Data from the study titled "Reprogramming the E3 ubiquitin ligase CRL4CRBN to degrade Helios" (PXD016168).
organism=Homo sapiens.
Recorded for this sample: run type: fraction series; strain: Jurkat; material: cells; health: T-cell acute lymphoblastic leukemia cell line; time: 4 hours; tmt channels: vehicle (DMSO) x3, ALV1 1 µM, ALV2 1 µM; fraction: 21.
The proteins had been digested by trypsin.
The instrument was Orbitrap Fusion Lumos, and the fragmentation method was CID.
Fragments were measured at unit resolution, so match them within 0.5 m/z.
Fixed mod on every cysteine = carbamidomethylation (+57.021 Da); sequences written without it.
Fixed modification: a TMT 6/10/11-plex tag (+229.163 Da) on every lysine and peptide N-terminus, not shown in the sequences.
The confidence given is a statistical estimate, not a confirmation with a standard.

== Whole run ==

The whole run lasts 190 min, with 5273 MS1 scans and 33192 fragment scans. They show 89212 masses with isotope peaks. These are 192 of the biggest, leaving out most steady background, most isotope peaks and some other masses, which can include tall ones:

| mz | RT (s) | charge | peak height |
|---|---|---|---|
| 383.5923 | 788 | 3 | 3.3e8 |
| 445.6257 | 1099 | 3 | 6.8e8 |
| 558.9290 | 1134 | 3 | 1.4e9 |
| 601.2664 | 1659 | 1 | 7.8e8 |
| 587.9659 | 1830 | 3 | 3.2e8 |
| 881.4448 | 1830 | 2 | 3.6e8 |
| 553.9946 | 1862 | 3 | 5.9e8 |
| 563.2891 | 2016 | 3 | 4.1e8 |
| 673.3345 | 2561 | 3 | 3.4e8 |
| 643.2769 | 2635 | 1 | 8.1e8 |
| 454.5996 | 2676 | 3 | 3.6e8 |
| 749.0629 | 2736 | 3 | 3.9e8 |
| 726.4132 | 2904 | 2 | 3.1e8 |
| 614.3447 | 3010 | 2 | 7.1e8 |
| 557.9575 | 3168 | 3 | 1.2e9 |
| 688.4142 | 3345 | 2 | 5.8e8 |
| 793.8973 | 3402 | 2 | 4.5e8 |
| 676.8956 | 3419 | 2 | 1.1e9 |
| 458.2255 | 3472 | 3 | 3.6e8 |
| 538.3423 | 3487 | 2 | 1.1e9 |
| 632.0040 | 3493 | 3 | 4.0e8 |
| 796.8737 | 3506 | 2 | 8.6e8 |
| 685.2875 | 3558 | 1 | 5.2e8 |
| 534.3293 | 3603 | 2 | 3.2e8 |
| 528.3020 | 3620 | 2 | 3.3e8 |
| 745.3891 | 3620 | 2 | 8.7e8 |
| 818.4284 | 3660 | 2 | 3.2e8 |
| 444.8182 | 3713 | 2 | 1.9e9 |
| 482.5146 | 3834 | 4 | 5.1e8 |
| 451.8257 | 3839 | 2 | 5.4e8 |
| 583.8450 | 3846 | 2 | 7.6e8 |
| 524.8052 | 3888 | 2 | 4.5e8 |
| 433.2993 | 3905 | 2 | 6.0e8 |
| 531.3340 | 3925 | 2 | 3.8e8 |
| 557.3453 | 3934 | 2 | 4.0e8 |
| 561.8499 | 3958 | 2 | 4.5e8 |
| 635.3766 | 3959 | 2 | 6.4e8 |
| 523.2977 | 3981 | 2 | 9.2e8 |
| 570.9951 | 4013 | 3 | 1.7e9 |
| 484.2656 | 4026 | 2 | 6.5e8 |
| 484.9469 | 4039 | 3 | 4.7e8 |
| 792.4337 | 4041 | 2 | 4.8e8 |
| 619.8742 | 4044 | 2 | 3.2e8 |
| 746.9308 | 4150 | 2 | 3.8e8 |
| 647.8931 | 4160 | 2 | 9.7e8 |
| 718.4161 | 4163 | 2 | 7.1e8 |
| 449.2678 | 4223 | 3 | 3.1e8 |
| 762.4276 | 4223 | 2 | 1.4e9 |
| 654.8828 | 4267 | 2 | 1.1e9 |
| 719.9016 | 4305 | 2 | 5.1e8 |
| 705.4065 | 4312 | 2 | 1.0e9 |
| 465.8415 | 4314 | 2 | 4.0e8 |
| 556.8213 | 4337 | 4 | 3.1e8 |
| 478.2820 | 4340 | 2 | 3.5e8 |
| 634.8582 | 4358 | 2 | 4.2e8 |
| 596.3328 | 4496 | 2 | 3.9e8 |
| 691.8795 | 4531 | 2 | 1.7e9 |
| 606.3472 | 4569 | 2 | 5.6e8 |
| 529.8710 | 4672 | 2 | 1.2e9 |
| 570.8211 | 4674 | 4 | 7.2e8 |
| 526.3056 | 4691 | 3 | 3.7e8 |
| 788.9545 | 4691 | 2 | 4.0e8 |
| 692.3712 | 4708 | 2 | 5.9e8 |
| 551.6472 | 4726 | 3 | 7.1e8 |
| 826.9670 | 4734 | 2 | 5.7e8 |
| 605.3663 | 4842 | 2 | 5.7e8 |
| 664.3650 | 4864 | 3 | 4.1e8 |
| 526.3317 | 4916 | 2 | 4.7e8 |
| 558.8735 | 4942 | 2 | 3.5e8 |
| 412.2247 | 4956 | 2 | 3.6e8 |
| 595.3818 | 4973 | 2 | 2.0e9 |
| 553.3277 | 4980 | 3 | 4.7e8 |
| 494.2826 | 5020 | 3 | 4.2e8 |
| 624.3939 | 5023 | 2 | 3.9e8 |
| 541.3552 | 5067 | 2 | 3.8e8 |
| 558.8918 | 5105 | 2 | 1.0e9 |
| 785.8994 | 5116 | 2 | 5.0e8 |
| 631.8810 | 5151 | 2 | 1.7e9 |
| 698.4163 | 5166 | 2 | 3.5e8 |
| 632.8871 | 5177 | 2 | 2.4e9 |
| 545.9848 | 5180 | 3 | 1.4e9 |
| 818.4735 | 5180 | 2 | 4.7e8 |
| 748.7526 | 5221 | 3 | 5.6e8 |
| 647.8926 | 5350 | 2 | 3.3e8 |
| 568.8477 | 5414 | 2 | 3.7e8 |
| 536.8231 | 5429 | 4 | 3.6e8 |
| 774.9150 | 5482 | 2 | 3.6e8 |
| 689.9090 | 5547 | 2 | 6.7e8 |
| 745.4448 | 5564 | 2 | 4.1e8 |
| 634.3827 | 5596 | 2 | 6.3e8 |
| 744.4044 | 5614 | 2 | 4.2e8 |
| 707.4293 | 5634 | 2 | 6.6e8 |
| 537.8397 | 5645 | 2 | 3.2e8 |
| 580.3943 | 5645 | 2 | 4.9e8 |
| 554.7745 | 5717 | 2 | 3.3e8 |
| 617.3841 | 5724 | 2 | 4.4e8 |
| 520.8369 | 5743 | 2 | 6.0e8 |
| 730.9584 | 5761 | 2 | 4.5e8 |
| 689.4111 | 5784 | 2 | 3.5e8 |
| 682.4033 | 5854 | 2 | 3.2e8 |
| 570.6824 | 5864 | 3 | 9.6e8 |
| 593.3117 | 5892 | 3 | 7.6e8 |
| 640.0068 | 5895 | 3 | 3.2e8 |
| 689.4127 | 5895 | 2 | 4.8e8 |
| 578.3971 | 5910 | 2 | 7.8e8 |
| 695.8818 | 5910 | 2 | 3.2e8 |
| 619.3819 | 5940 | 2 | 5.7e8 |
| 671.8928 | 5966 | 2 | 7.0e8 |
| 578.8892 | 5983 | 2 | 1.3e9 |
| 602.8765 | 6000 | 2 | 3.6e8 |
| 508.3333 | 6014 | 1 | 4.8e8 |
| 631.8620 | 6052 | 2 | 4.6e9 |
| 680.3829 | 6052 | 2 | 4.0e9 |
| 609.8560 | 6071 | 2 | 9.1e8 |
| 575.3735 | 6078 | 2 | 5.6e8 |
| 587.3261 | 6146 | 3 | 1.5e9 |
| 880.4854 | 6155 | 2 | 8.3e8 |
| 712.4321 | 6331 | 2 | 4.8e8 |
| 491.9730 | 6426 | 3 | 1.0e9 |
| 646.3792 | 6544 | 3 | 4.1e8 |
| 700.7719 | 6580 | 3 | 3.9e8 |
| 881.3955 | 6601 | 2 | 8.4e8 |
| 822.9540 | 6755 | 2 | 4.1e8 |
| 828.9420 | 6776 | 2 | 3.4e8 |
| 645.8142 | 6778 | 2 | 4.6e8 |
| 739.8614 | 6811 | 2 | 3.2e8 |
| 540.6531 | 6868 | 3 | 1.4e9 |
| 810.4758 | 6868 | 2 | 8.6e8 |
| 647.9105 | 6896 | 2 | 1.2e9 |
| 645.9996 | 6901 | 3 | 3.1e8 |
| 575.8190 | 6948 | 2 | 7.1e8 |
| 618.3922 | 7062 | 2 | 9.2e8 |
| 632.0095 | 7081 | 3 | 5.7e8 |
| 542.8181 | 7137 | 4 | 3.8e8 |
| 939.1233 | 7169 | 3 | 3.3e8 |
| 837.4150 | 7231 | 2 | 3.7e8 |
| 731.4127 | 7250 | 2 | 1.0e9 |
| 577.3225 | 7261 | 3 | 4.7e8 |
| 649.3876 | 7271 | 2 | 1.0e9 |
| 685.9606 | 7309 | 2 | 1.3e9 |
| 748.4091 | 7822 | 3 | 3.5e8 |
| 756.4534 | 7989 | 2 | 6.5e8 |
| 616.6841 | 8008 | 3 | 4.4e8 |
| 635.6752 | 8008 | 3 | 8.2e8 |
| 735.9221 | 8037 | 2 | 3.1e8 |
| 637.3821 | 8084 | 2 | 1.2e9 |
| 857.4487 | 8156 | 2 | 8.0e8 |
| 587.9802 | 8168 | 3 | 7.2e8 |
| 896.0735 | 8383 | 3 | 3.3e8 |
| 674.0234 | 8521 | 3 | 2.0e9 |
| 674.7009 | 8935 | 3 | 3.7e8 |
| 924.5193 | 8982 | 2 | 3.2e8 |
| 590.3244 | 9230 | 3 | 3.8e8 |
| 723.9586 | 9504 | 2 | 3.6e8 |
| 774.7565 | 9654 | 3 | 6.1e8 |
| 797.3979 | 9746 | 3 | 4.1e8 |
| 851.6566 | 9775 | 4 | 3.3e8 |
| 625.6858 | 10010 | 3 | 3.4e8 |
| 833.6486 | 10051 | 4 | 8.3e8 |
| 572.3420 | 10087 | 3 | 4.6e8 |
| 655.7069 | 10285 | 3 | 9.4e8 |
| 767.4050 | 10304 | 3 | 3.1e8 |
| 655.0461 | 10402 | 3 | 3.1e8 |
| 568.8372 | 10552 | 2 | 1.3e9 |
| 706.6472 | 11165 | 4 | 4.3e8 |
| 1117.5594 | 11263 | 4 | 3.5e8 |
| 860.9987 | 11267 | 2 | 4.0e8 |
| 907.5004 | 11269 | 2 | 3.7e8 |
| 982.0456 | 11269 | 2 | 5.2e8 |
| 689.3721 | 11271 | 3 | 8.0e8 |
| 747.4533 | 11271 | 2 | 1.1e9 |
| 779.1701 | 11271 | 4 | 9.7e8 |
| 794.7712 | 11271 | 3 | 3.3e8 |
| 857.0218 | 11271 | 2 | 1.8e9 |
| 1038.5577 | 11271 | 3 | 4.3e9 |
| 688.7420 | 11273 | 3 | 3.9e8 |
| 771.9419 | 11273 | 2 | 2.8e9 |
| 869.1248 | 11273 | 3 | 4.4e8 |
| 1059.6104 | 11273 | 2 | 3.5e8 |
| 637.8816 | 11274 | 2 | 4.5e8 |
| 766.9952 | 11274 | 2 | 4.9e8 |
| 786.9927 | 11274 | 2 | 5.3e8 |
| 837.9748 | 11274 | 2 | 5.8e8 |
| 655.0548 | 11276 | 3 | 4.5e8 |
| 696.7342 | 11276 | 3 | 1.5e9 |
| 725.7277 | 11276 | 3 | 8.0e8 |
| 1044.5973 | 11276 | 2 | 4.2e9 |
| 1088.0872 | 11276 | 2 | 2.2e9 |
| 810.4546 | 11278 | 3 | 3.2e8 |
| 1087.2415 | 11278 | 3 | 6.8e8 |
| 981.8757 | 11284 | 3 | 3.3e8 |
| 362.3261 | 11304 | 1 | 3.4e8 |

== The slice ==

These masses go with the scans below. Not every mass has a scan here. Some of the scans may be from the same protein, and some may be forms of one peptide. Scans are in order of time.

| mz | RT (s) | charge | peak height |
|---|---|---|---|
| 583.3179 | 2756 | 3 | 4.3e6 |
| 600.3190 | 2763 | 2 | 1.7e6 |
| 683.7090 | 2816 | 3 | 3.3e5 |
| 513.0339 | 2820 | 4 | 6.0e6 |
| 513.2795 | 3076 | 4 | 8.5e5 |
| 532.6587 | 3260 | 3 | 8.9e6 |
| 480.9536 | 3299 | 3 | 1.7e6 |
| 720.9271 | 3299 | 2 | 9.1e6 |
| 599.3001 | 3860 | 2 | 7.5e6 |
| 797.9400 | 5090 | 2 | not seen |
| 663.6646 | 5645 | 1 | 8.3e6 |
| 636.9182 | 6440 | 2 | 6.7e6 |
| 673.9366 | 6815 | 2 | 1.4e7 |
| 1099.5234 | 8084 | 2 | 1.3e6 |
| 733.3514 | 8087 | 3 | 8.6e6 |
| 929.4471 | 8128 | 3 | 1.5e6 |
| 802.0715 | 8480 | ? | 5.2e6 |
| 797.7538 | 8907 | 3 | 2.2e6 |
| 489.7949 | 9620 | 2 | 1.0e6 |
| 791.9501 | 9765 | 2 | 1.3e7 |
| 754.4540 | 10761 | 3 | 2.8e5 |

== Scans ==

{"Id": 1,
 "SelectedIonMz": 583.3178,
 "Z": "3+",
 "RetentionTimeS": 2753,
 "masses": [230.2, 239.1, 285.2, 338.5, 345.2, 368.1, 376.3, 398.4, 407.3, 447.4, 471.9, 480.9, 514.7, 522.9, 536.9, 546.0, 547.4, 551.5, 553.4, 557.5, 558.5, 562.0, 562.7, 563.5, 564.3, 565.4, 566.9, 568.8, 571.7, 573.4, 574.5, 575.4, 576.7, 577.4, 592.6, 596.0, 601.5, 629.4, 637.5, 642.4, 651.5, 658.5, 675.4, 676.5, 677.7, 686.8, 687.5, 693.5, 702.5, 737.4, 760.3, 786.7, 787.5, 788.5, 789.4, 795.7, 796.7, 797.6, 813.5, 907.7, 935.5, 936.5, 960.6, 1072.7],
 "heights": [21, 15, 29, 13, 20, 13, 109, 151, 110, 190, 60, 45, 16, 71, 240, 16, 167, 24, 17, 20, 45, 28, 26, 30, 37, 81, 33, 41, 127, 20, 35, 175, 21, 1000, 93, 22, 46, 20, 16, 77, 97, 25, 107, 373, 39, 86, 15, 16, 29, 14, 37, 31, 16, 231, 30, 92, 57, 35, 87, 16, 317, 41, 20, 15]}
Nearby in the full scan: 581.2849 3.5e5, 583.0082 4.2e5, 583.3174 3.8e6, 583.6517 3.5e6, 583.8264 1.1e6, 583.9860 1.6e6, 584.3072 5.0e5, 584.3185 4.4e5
Annotated peaks: 376.3 y1 | 447.4 y2 | 575.4 y3 | 676.5 y4 | 813.5 y5 | 407.3 y5^2 | 960.6 y6 | 480.9 y6^2 | 601.5 y8^2 | 702.5 y10^2 | 345.2 b1 | 547.4 b3 | 675.4 b4 | 788.5 b5 | 935.5 b6 | 1072.7 b7 | 536.9 b7^2 | 651.5 b9^2 | 686.8 b10^2 | 557.5 y3-H2O | 558.5 y3-NH3 | 398.4 y5-H2O^2 | 471.9 y6-H2O^2 | 592.6 y8-H2O^2 | 642.4 b9-H2O^2 | 577.4 prec-H2O^3 | 677.7 y4 isotope | 789.4 b5 isotope | 936.5 b6 isotope
Best candidate: DSDQIFHTQAK
Certainty: 99%
Source protein: Probable ATP-dependent RNA helicase DHX34 (DHX34, Q14147)

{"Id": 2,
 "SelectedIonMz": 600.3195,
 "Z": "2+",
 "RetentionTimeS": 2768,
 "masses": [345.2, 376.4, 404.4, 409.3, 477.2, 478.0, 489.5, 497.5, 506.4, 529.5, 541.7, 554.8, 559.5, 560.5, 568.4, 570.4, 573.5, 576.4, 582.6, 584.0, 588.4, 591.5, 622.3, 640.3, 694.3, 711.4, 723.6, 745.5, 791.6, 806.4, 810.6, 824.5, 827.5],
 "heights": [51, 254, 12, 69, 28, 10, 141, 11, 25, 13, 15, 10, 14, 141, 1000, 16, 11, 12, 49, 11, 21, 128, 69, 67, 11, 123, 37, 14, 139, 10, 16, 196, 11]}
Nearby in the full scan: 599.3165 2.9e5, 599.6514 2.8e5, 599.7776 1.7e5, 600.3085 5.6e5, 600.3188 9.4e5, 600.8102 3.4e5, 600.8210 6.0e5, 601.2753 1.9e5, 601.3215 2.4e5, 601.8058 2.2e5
Annotated peaks: 409.3 y3 | 791.6 b5 | 506.4 y4-H2O | 591.5 prec-H2O^2
Best candidate: TVVFDSM[+15.9949]R
Certainty: 45%
Other contenders: QM[+15.9949]AFMLGR with an M+1 precursor (5%)
More than one sequence is compatible with the scan.
Source protein: Superkiller complex protein 2 (SKIC2, Q15477), if the peptide is right

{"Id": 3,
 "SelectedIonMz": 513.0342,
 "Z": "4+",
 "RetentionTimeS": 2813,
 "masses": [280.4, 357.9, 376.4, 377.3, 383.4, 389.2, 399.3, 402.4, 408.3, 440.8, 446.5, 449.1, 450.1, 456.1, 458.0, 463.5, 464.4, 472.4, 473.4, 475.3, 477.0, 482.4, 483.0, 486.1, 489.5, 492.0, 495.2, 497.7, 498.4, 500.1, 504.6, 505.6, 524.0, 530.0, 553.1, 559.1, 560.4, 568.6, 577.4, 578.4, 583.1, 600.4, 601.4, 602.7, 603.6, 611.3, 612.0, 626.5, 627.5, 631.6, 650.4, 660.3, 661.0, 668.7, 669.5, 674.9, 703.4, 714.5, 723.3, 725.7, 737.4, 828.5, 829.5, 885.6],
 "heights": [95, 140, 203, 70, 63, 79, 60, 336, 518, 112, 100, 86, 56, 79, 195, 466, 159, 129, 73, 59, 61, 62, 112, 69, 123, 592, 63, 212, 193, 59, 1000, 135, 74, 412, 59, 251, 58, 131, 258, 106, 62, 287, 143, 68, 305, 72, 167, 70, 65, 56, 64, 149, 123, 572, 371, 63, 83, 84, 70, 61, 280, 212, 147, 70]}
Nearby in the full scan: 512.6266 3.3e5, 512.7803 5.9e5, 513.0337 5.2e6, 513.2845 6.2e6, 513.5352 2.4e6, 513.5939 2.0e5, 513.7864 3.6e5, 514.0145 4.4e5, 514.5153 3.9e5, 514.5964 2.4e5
Annotated peaks: 376.4 y1 | 463.5 y2 | 577.4 y3 | 714.5 y4 | 357.9 y4^2 | 458.0 y6^2 | 583.1 y8^2 | 611.3 y9^2 | 408.3 y9^3 | 472.4 b2 | 600.4 b3 | 828.5 b5 | 885.6 b6 | 568.6 b8^2 | 492.0 b11^3 | 530.0 b12^3 | 560.4 y3-NH3 | 668.7 b10^2 or y10^2 | 377.3 y1 isotope | 464.4 y2 isotope | 578.4 y3 isotope | 601.4 b3 isotope
Best candidate: LEQIDGHIAEHNSK
Certainty: 99%
Source protein: Structural maintenance of chromosomes protein 4 (SMC4, Q9NTJ3)

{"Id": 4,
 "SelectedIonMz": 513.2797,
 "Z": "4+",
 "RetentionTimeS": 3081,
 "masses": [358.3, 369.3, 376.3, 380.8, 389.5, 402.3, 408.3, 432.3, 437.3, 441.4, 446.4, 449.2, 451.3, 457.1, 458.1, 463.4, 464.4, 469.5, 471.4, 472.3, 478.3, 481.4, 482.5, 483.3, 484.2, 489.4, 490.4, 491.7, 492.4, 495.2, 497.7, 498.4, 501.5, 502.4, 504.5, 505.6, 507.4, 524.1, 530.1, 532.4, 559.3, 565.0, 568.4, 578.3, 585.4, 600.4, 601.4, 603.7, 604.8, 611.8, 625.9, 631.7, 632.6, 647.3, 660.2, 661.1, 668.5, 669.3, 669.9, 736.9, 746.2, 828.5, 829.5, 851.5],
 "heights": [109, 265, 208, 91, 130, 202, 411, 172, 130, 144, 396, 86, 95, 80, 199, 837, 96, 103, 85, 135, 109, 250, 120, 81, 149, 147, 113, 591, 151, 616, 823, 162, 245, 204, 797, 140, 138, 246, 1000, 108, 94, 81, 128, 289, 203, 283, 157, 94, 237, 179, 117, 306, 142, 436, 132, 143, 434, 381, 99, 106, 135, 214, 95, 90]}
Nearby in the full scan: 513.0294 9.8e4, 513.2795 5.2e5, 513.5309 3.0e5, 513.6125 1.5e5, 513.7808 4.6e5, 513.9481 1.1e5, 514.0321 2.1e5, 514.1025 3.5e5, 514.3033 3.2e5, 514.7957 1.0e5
Compared with scan 3, the neutral mass is about 0.98 Da heavier. Recurring here: that scan's b5, b8^2, b11^3, b12^3, y1, y2, y9^2 and y9^3.
Annotated peaks: 376.3 y1 | 463.4 y2 | 578.3 y3 | 611.8 y9^2 | 408.3 y9^3 | 472.3 b2 | 600.4 b3 | 828.5 b5 | 568.4 b8^2 | 668.5 b10^2 | 736.9 b11^2 | 491.7 b11^3 | 530.1 b12^3 | 358.3 y1-H2O or y4^2 | 464.4 y2 isotope | 829.5 b5 isotope
Best candidate: LEQIDGHIAEHN[+0.9840]SK
Certainty: 98%
Source protein: Structural maintenance of chromosomes protein 4 (SMC4, Q9NTJ3)

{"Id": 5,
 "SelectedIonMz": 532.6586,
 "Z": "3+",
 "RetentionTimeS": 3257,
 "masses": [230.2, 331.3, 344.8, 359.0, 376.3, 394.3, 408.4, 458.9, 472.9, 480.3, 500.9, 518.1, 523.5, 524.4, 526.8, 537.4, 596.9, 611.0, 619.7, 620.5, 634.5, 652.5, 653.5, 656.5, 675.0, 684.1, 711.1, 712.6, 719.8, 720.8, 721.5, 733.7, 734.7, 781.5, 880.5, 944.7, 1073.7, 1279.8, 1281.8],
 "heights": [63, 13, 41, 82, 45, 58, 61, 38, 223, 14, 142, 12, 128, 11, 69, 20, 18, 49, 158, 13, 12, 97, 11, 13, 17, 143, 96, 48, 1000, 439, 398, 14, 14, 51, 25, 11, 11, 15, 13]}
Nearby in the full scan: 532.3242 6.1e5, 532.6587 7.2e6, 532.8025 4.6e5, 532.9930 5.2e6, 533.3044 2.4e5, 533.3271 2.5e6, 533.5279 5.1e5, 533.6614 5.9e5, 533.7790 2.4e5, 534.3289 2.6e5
Annotated peaks: 376.3 y1 | 523.5 y2 | 652.5 y3 | 781.5 y4 | 880.5 y5 | 619.7 y6^2 | 359.0 b2^2 | 408.4 b3^2 | 944.7 b4 | 472.9 b4^2 | 1073.7 b5 | 526.8 prec-H2O^3 | 524.4 y2 isotope | 653.5 y3 isotope
Best candidate: EKVEEFK
Certainty: 99%
Source protein: Structural maintenance of chromosomes protein 4 (SMC4, Q9NTJ3)

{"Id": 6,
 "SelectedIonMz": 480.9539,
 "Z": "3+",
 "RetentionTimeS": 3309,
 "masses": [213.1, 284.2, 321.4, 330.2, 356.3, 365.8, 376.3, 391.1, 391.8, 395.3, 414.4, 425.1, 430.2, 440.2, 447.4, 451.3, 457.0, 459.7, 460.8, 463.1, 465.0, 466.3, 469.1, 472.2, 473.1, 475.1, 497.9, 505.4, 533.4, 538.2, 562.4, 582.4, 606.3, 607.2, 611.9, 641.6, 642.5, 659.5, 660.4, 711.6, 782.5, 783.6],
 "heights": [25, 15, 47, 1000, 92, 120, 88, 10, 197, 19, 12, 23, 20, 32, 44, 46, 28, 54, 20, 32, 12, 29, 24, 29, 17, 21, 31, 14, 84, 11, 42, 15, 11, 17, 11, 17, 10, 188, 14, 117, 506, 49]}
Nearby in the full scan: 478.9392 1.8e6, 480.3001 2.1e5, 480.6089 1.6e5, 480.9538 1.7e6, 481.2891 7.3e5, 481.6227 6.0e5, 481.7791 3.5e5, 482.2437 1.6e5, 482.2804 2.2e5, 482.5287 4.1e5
Annotated peaks: 376.3 y1 | 447.4 y2 | 562.4 y3 | 659.5 y4 | 330.2 y4^2 | 365.8 y5^2 | 711.6 b5 | 356.3 b5^2 | 782.5 b6 | 391.8 b6^2 | 497.9 b8^2 | 533.4 b9^2 | 660.4 y4 isotope | 783.6 b6 isotope
Best candidate: IAPAEAPDAK
Certainty: 99%
Source protein: Insulin-like growth factor 2 mRNA-binding protein 3 (IGF2BP3, O00425)

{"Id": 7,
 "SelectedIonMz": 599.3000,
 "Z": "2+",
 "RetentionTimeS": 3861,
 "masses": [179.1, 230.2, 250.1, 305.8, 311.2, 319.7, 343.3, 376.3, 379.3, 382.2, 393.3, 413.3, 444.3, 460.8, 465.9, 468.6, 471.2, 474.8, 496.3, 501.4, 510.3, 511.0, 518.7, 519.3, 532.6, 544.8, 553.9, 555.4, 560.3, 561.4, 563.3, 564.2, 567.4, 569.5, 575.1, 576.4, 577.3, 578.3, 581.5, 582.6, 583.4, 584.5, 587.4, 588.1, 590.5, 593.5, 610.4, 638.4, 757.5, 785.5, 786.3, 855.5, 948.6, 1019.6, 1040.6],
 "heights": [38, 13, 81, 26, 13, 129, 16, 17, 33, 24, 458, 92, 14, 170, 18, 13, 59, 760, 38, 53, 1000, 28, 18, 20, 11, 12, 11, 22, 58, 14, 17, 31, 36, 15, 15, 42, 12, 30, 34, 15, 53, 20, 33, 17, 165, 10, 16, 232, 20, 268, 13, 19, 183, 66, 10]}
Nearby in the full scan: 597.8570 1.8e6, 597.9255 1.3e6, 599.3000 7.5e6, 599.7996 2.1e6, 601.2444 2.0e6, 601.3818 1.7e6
Annotated peaks: 179.1 y1 | 250.1 y2 | 413.3 y3 | 560.3 y4 | 501.4 b3 | 638.4 b4 | 319.7 b4^2 | 785.5 b5 | 393.3 b5^2 | 948.6 b6 | 474.8 b6^2 | 1019.6 b7 | 510.3 b7^2 | 590.5 prec-H2O^2 | 561.4 y4 isotope | 786.3 b5 isotope
Best candidate: ITGHFYAC
Certainty: 99%
Source protein: Insulin-like growth factor 2 mRNA-binding protein 3 (IGF2BP3, O00425)

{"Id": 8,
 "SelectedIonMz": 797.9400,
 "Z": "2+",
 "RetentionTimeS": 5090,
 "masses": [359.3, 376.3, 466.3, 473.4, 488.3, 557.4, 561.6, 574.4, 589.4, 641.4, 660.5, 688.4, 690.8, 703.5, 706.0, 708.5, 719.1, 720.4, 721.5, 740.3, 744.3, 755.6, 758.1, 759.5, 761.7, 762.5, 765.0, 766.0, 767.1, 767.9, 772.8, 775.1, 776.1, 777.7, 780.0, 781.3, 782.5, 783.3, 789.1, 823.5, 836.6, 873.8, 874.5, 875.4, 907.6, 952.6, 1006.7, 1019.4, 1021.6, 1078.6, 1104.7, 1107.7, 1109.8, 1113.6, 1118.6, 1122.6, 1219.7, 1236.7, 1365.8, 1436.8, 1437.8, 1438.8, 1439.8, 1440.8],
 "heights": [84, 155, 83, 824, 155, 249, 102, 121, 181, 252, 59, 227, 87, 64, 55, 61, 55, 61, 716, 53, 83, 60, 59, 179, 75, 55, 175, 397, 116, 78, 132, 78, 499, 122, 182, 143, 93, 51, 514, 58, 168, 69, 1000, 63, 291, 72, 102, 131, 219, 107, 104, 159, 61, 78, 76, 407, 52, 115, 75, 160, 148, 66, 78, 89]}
Annotated peaks: 376.3 y1 | 473.4 y2 | 574.4 y3 | 721.5 y4 | 836.6 y5 | 907.6 y6 | 1006.7 y7 | 1107.7 y8 | 1236.7 y9 | 359.3 b1 | 488.3 b2 | 589.4 b3 | 688.4 b4 | 759.5 b5 | 874.5 b6 | 1021.6 b7 | 1122.6 b8 | 557.4 y3-NH3 | 703.5 y4-H2O | 1104.7 b8-H2O | 660.5 a4 | 789.1 prec-H2O^2 | 875.4 b6 isotope
Best candidate: Q[+0.9840]ETVADFTPK
Certainty: 99%
Source protein: Pre-mRNA-processing factor 40 homolog A (PRPF40A, O75400)

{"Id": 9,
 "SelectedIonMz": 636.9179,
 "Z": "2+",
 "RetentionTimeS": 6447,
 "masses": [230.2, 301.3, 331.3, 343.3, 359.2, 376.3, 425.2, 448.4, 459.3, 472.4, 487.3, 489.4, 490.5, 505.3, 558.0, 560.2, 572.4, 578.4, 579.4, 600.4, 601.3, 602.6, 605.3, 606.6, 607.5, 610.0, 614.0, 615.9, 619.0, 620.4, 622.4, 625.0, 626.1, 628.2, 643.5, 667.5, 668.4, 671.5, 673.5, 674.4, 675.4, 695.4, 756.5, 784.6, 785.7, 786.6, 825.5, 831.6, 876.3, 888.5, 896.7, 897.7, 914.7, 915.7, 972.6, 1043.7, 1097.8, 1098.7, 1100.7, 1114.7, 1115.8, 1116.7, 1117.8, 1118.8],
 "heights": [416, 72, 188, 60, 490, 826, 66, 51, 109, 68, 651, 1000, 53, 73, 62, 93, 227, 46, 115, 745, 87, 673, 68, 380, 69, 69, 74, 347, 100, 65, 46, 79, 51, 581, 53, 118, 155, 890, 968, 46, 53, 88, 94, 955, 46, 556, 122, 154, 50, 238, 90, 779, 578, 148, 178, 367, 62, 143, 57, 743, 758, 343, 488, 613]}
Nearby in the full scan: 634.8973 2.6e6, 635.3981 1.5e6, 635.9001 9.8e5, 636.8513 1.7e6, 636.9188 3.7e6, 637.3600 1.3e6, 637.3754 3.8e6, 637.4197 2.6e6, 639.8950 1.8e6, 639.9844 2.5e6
Annotated peaks: 376.3 y1 | 489.4 y2 | 602.6 y3 | 673.5 y4 | 786.6 y5 | 914.7 y6 | 359.2 b1 | 487.3 b2 | 600.4 b3 | 671.5 b4 | 784.6 b5 | 897.7 b6 | 472.4 y2-NH3 | 896.7 y6-H2O | 331.3 a1 | 459.3 a2 | 572.4 a3 | 643.5 a4 | 756.5 a5 | 628.2 prec-H2O^2 | 490.5 y2 isotope | 601.3 b3 isotope | 674.4 y4 isotope | 785.7 b5 isotope | 915.7 y6 isotope
Best candidate: EQLALLK
Certainty: 85%
Other contenders: EQLAILK (10%)
Leucine and isoleucine cannot be told apart here.
Source protein: Probable ATP-dependent RNA helicase DHX34 (DHX34, Q14147) (or a close relative)

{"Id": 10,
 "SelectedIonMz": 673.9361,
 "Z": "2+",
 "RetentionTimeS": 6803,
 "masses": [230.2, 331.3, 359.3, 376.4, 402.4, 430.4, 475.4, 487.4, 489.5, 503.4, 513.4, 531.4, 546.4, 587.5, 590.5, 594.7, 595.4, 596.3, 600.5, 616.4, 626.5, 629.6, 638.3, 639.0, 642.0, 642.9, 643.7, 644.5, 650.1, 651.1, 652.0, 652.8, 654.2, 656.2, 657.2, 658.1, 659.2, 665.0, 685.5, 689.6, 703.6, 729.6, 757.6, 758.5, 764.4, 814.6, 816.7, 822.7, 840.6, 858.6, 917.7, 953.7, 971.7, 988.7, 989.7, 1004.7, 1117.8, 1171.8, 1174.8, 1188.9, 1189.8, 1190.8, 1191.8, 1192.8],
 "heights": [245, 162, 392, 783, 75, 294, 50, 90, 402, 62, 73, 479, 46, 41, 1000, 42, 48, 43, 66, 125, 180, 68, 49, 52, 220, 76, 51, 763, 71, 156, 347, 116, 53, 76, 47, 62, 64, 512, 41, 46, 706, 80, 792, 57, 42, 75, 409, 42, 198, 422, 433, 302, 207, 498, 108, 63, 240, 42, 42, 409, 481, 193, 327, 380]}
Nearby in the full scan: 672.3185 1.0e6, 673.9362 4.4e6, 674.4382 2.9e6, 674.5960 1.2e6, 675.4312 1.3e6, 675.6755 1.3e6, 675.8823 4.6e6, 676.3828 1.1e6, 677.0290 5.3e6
Annotated peaks: 376.4 y1 | 489.5 y2 | 590.5 y3 | 703.6 y4 | 816.7 y5 | 917.7 y6 | 988.7 y7 | 359.3 b1 | 430.4 b2 | 531.4 b3 | 644.5 b4 | 757.6 b5 | 858.6 b6 | 971.7 b7 | 513.4 b3-H2O | 626.5 b4-H2O | 840.6 b6-H2O | 953.7 b7-H2O | 331.3 a1 | 402.4 a2 | 503.4 a3 | 616.4 a4 | 729.6 a5 | 665.0 prec-H2O^2 | 758.5 b5 isotope | 989.7 y7 isotope
Best candidate: EATLITIK
Certainty: 99%
Source protein: Phosphatidylinositol 4,5-bisphosphate 3-kinase catalytic subunit alpha isoform (PIK3CA, P42336)

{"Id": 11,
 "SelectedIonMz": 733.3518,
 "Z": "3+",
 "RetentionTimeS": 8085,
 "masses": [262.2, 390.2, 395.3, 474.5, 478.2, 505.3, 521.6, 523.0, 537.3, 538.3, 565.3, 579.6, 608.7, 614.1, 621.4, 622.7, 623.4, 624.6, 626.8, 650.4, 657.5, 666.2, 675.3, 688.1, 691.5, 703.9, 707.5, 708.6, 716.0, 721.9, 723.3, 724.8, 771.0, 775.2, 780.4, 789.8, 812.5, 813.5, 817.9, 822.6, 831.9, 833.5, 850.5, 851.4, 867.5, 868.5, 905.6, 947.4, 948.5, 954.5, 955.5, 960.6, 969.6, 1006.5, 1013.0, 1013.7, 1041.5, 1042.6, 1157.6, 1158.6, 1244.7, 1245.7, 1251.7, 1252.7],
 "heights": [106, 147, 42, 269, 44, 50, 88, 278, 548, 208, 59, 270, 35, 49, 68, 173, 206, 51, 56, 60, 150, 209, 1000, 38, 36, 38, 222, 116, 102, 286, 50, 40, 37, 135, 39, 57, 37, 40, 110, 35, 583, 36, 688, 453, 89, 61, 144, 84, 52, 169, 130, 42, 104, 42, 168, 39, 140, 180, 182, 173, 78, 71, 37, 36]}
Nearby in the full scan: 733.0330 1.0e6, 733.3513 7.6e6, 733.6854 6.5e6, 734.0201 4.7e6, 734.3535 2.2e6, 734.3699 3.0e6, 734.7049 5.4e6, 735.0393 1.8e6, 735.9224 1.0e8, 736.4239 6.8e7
Annotated peaks: 262.2 y2 | 390.2 y3 | 537.3 y4 | 650.4 y5 | 707.5 y6 | 867.5 y7 | 954.5 y8 | 478.2 y8^2 | 1041.5 y9 | 521.6 y9^2 | 1251.7 y11 | 675.3 y12^2 | 621.4 b3 | 850.5 b5 | 947.4 b6 | 523.0 b7^2 | 1157.6 b8 | 579.6 b8^2 | 1244.7 b9 | 622.7 b9^2 | 775.2 b12^2 | 831.9 b13^2 | 1013.0 b16^2 | 780.4 y14-H2O^2 | 657.5 b10-H2O^2 | 538.3 y4 isotope | 708.6 y6 isotope | 851.4 b5 isotope | 868.5 y7 isotope | 948.5 b6 isotope | 955.5 y8 isotope | 1245.7 b9 isotope | 1252.7 y11 isotope
Best candidate: DFENDPPLSSCGIFQSR
Certainty: 99%
Source protein: Ubiquitin-associated and SH3 domain-containing protein A (UBASH3A, P57075)

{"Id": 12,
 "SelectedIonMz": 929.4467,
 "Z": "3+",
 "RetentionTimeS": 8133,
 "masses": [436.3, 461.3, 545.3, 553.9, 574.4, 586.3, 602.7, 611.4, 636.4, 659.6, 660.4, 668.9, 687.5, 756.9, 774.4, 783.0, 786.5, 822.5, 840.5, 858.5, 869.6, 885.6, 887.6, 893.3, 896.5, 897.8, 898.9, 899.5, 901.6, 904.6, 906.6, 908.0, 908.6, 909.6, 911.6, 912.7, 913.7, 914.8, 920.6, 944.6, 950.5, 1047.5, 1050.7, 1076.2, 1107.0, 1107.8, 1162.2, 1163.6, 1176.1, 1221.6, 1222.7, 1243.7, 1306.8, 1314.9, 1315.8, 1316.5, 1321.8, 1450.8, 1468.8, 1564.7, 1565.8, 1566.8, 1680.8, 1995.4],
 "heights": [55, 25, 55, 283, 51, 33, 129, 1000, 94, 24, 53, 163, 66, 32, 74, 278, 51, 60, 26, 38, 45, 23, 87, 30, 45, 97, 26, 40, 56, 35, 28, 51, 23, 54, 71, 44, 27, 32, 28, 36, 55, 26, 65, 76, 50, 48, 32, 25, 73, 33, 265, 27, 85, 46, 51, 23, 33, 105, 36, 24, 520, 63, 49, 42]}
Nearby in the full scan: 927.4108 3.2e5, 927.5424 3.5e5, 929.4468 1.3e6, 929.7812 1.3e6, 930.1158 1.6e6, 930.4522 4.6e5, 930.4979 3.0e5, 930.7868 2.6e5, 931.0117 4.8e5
Annotated peaks: 436.3 y3 | 636.4 y5 | 822.5 y7 | 553.9 y9^2 | 1221.6 y10 | 611.4 y10^2 | 668.9 y11^2 | 1564.7 y13 | 783.0 y13^2 | 840.5 y14^2 | 1050.7 y18^2 | 1163.6 y20^2 | 1243.7 y21^2 | 461.3 b2 | 574.4 b3 | 687.5 b4 | 887.6 b6 | 944.6 b7 | 1222.7 b9 | 1321.8 b10 | 1450.8 b11 | 1565.8 b12 | 1680.8 b13 | 1076.2 b17^2 | 1176.1 b19^2 | 1306.8 b21^2 | 869.6 b6-H2O | 1566.8 b12 isotope
Best candidate: ACLISLGYDVEN[+0.9840]DRQGEAEFNR
Certainty: 99%
Source protein: Alpha-actinin-4 (ACTN4, O43707)

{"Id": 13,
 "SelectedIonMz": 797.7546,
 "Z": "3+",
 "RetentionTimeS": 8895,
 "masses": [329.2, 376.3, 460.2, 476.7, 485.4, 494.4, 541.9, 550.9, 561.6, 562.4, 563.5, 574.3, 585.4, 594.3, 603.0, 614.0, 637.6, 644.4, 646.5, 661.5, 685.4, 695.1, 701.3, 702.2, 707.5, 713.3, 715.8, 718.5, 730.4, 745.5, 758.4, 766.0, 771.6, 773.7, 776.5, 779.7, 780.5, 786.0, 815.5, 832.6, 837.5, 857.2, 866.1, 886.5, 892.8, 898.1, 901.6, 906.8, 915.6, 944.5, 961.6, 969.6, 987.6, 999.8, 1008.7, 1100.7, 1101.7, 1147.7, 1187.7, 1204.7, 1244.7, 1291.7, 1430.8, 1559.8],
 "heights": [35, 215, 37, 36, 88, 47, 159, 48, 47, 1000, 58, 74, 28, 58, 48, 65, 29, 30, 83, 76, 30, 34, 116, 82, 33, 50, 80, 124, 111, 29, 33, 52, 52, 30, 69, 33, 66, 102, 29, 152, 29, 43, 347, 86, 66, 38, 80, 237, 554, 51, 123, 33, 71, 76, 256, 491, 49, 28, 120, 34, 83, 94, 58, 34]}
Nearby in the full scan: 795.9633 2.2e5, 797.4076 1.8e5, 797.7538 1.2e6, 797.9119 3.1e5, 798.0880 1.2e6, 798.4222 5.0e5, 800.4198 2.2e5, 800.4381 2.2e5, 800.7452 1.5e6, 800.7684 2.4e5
Annotated peaks: 376.3 y1 | 562.4 y2 | 661.5 y3 | 718.5 y4 | 832.6 y5 | 961.6 y6 | 1147.7 y7 | 1204.7 y8 | 603.0 y8^2 | 1291.7 y9 | 646.5 y9^2 | 329.2 b1 | 758.4 b5 | 886.5 b6 | 987.6 b7 | 1100.7 b8 | 550.9 b8^2 | 1187.7 b9 | 1244.7 b10 | 1430.8 b11 | 715.8 b11^2 | 1559.8 b12 | 780.5 b12^2 | 837.5 b13^2 | 866.1 b14^2 | 915.6 b15^2 | 1008.7 b16^2 | 815.5 y5-NH3 | 944.5 y6-NH3 | 969.6 b7-H2O | 541.9 b8-H2O^2 | 585.4 b9-H2O^2 | 614.0 b10-H2O^2 | 771.6 b12-H2O^2 | 906.8 b15-H2O^2 | 730.4 a5 | 563.5 y2 isotope | 1101.7 b8 isotope
Best candidate: VSNNNQTISGWENGVWK
Certainty: 99%
Source protein: Peptide-N(4)-(N-acetyl-beta-glucosaminyl)asparagine amidase (NGLY1, Q96IV0)

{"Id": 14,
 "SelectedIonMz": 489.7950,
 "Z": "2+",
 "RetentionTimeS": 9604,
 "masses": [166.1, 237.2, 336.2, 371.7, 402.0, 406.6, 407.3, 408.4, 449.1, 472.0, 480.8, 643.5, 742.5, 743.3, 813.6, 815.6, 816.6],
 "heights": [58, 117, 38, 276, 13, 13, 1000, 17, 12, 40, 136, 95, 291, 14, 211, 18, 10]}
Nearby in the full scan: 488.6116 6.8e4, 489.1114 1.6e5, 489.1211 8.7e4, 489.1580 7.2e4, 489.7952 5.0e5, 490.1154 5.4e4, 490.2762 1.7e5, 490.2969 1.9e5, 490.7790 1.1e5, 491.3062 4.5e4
Annotated peaks: 166.1 y1 | 237.2 y2 | 336.2 y3 | 643.5 b4 | 742.5 b5 | 813.6 b6 | 480.8 prec-H2O^2
Best candidate: NVSIVAF
Certainty: 99%
Source protein: Structural maintenance of chromosomes protein 4 (SMC4, Q9NTJ3)

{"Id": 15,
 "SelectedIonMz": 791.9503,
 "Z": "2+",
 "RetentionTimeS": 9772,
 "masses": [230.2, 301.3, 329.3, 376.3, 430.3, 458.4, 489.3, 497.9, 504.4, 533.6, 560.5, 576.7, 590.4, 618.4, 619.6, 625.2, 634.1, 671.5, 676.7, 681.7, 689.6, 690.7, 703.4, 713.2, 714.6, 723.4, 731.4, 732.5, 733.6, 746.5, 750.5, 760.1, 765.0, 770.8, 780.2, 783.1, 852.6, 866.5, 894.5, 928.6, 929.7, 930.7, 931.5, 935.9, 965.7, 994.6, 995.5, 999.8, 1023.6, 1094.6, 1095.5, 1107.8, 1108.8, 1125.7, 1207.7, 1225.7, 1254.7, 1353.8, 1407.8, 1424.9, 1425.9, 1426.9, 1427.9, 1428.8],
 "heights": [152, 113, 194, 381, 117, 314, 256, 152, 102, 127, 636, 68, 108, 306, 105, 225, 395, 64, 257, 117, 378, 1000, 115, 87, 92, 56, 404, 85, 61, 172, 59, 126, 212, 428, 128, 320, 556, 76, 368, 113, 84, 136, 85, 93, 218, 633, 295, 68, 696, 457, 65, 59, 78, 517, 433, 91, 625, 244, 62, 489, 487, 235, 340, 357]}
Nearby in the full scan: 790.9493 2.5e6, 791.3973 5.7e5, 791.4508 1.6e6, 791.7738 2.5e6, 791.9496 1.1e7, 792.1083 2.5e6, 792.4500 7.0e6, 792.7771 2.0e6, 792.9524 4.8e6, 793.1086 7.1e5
Annotated peaks: 376.3 y1 | 489.3 y2 | 560.5 y3 | 689.6 y4 | 852.6 y5 | 965.7 y6 | 1125.7 y7 | 1254.7 y8 | 329.3 b1 | 458.4 b2 | 618.4 b3 | 731.4 b4 | 894.5 b5 | 1023.6 b6 | 1094.6 b7 | 1207.7 b8 | 671.5 y4-H2O | 1107.8 y7-H2O | 1108.8 y7-NH3 | 301.3 a1 | 430.3 a2 | 590.4 a3 | 703.4 a4 | 866.5 a5 | 783.1 prec-H2O^2 | 732.5 b4 isotope | 1095.5 b7 isotope
Best candidate: VECLYEALK
Certainty: 99%
Source protein: Ubiquitin-associated and SH3 domain-containing protein A (UBASH3A, P57075)

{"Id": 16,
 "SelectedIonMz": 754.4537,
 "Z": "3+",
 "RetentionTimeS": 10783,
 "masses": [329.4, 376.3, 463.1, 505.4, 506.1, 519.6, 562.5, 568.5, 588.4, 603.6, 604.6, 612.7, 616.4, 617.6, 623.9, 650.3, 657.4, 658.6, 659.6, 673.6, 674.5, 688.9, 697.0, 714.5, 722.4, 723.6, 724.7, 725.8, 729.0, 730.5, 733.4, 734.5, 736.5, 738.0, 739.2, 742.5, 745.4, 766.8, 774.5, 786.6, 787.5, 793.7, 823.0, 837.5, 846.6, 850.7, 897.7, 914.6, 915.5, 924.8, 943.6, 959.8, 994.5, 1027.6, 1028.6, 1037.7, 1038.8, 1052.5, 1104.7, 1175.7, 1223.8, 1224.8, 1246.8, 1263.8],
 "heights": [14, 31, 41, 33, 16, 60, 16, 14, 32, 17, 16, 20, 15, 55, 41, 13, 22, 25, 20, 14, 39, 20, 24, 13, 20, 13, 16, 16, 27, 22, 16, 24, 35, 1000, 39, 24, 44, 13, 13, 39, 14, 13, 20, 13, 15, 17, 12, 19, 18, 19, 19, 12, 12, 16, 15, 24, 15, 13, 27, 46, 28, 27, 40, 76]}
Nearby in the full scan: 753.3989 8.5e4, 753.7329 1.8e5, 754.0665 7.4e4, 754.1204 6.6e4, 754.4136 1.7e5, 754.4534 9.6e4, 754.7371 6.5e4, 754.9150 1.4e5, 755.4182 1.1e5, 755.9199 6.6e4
Annotated peaks: 786.6 y7 | 1223.8 y11 | 463.1 b4^2 | 1037.7 b5 | 519.6 b5^2 | 617.6 b7^2 | 738.0 b9^2 | 505.4 y9-H2O^2 | 729.0 b9-H2O^2 | 787.5 y7 isotope | 1038.8 b5 isotope | 1224.8 y11 isotope
Best candidate: KYSSIPVIQGIVNEVR with an M+1 precursor
Certainty: 99%
Source protein: Conserved oligomeric Golgi complex subunit 8 (COG8, Q96MW5)

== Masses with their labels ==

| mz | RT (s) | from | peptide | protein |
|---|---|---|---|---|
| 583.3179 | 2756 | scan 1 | DSDQIFHTQAK | DHX34 |
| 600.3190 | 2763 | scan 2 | TVVFDSM[+15.9949]R (only a guess) | SKIC2, if the peptide is right |
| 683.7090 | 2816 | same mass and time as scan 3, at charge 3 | LEQIDGHIAEHNSK | SMC4 |
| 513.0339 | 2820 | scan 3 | LEQIDGHIAEHNSK | SMC4 |
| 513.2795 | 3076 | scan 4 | LEQIDGHIAEHN[+0.9840]SK | SMC4 |
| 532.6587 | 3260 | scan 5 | EKVEEFK | SMC4 |
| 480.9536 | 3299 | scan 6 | IAPAEAPDAK | IGF2BP3 |
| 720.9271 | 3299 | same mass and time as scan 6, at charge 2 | IAPAEAPDAK | IGF2BP3 |
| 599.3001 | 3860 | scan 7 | ITGHFYAC | IGF2BP3 |
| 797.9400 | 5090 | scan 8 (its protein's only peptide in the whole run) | Q[+0.9840]ETVADFTPK | PRPF40A (rests on one peptide) |
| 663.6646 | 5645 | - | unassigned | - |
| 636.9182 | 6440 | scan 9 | EQLALLK | DHX34 (or a close relative) |
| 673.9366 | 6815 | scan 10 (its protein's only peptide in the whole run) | EATLITIK | PIK3CA (rests on one peptide) |
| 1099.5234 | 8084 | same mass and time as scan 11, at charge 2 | DFENDPPLSSCGIFQSR | UBASH3A |
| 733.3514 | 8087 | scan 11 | DFENDPPLSSCGIFQSR | UBASH3A |
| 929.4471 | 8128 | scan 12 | ACLISLGYDVEN[+0.9840]DRQGEAEFNR | ACTN4 |
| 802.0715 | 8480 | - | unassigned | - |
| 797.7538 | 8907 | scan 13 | VSNNNQTISGWENGVWK | NGLY1 |
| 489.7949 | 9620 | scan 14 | NVSIVAF | SMC4 |
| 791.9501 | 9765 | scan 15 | VECLYEALK | UBASH3A |
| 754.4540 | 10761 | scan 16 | KYSSIPVIQGIVNEVR with an M+1 precursor | COG8 |

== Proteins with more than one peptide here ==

- Scans 1 and 9: 2 peptides of Probable ATP-dependent RNA helicase DHX34 (DHX34, Q14147). These scans cover residues 795-801 and 824-834 of its 1143 residues. 1 of the peptides could also come from a close relative.
- Scans 3, 4, 5 and 14: 3 peptides of Structural maintenance of chromosomes protein 4 (SMC4, Q9NTJ3). These scans cover residues 423-429, 1018-1031 and 1229-1235 of its 1288 residues.
- Scans 6 and 7: 2 peptides of Insulin-like growth factor 2 mRNA-binding protein 3 (IGF2BP3, O00425). These scans cover residues 441-450 and 539-546 of its 579 residues.
- Scans 11 and 15: 2 peptides of Ubiquitin-associated and SH3 domain-containing protein A (UBASH3A, P57075). These scans cover residues 124-132 and 446-462 of its 661 residues.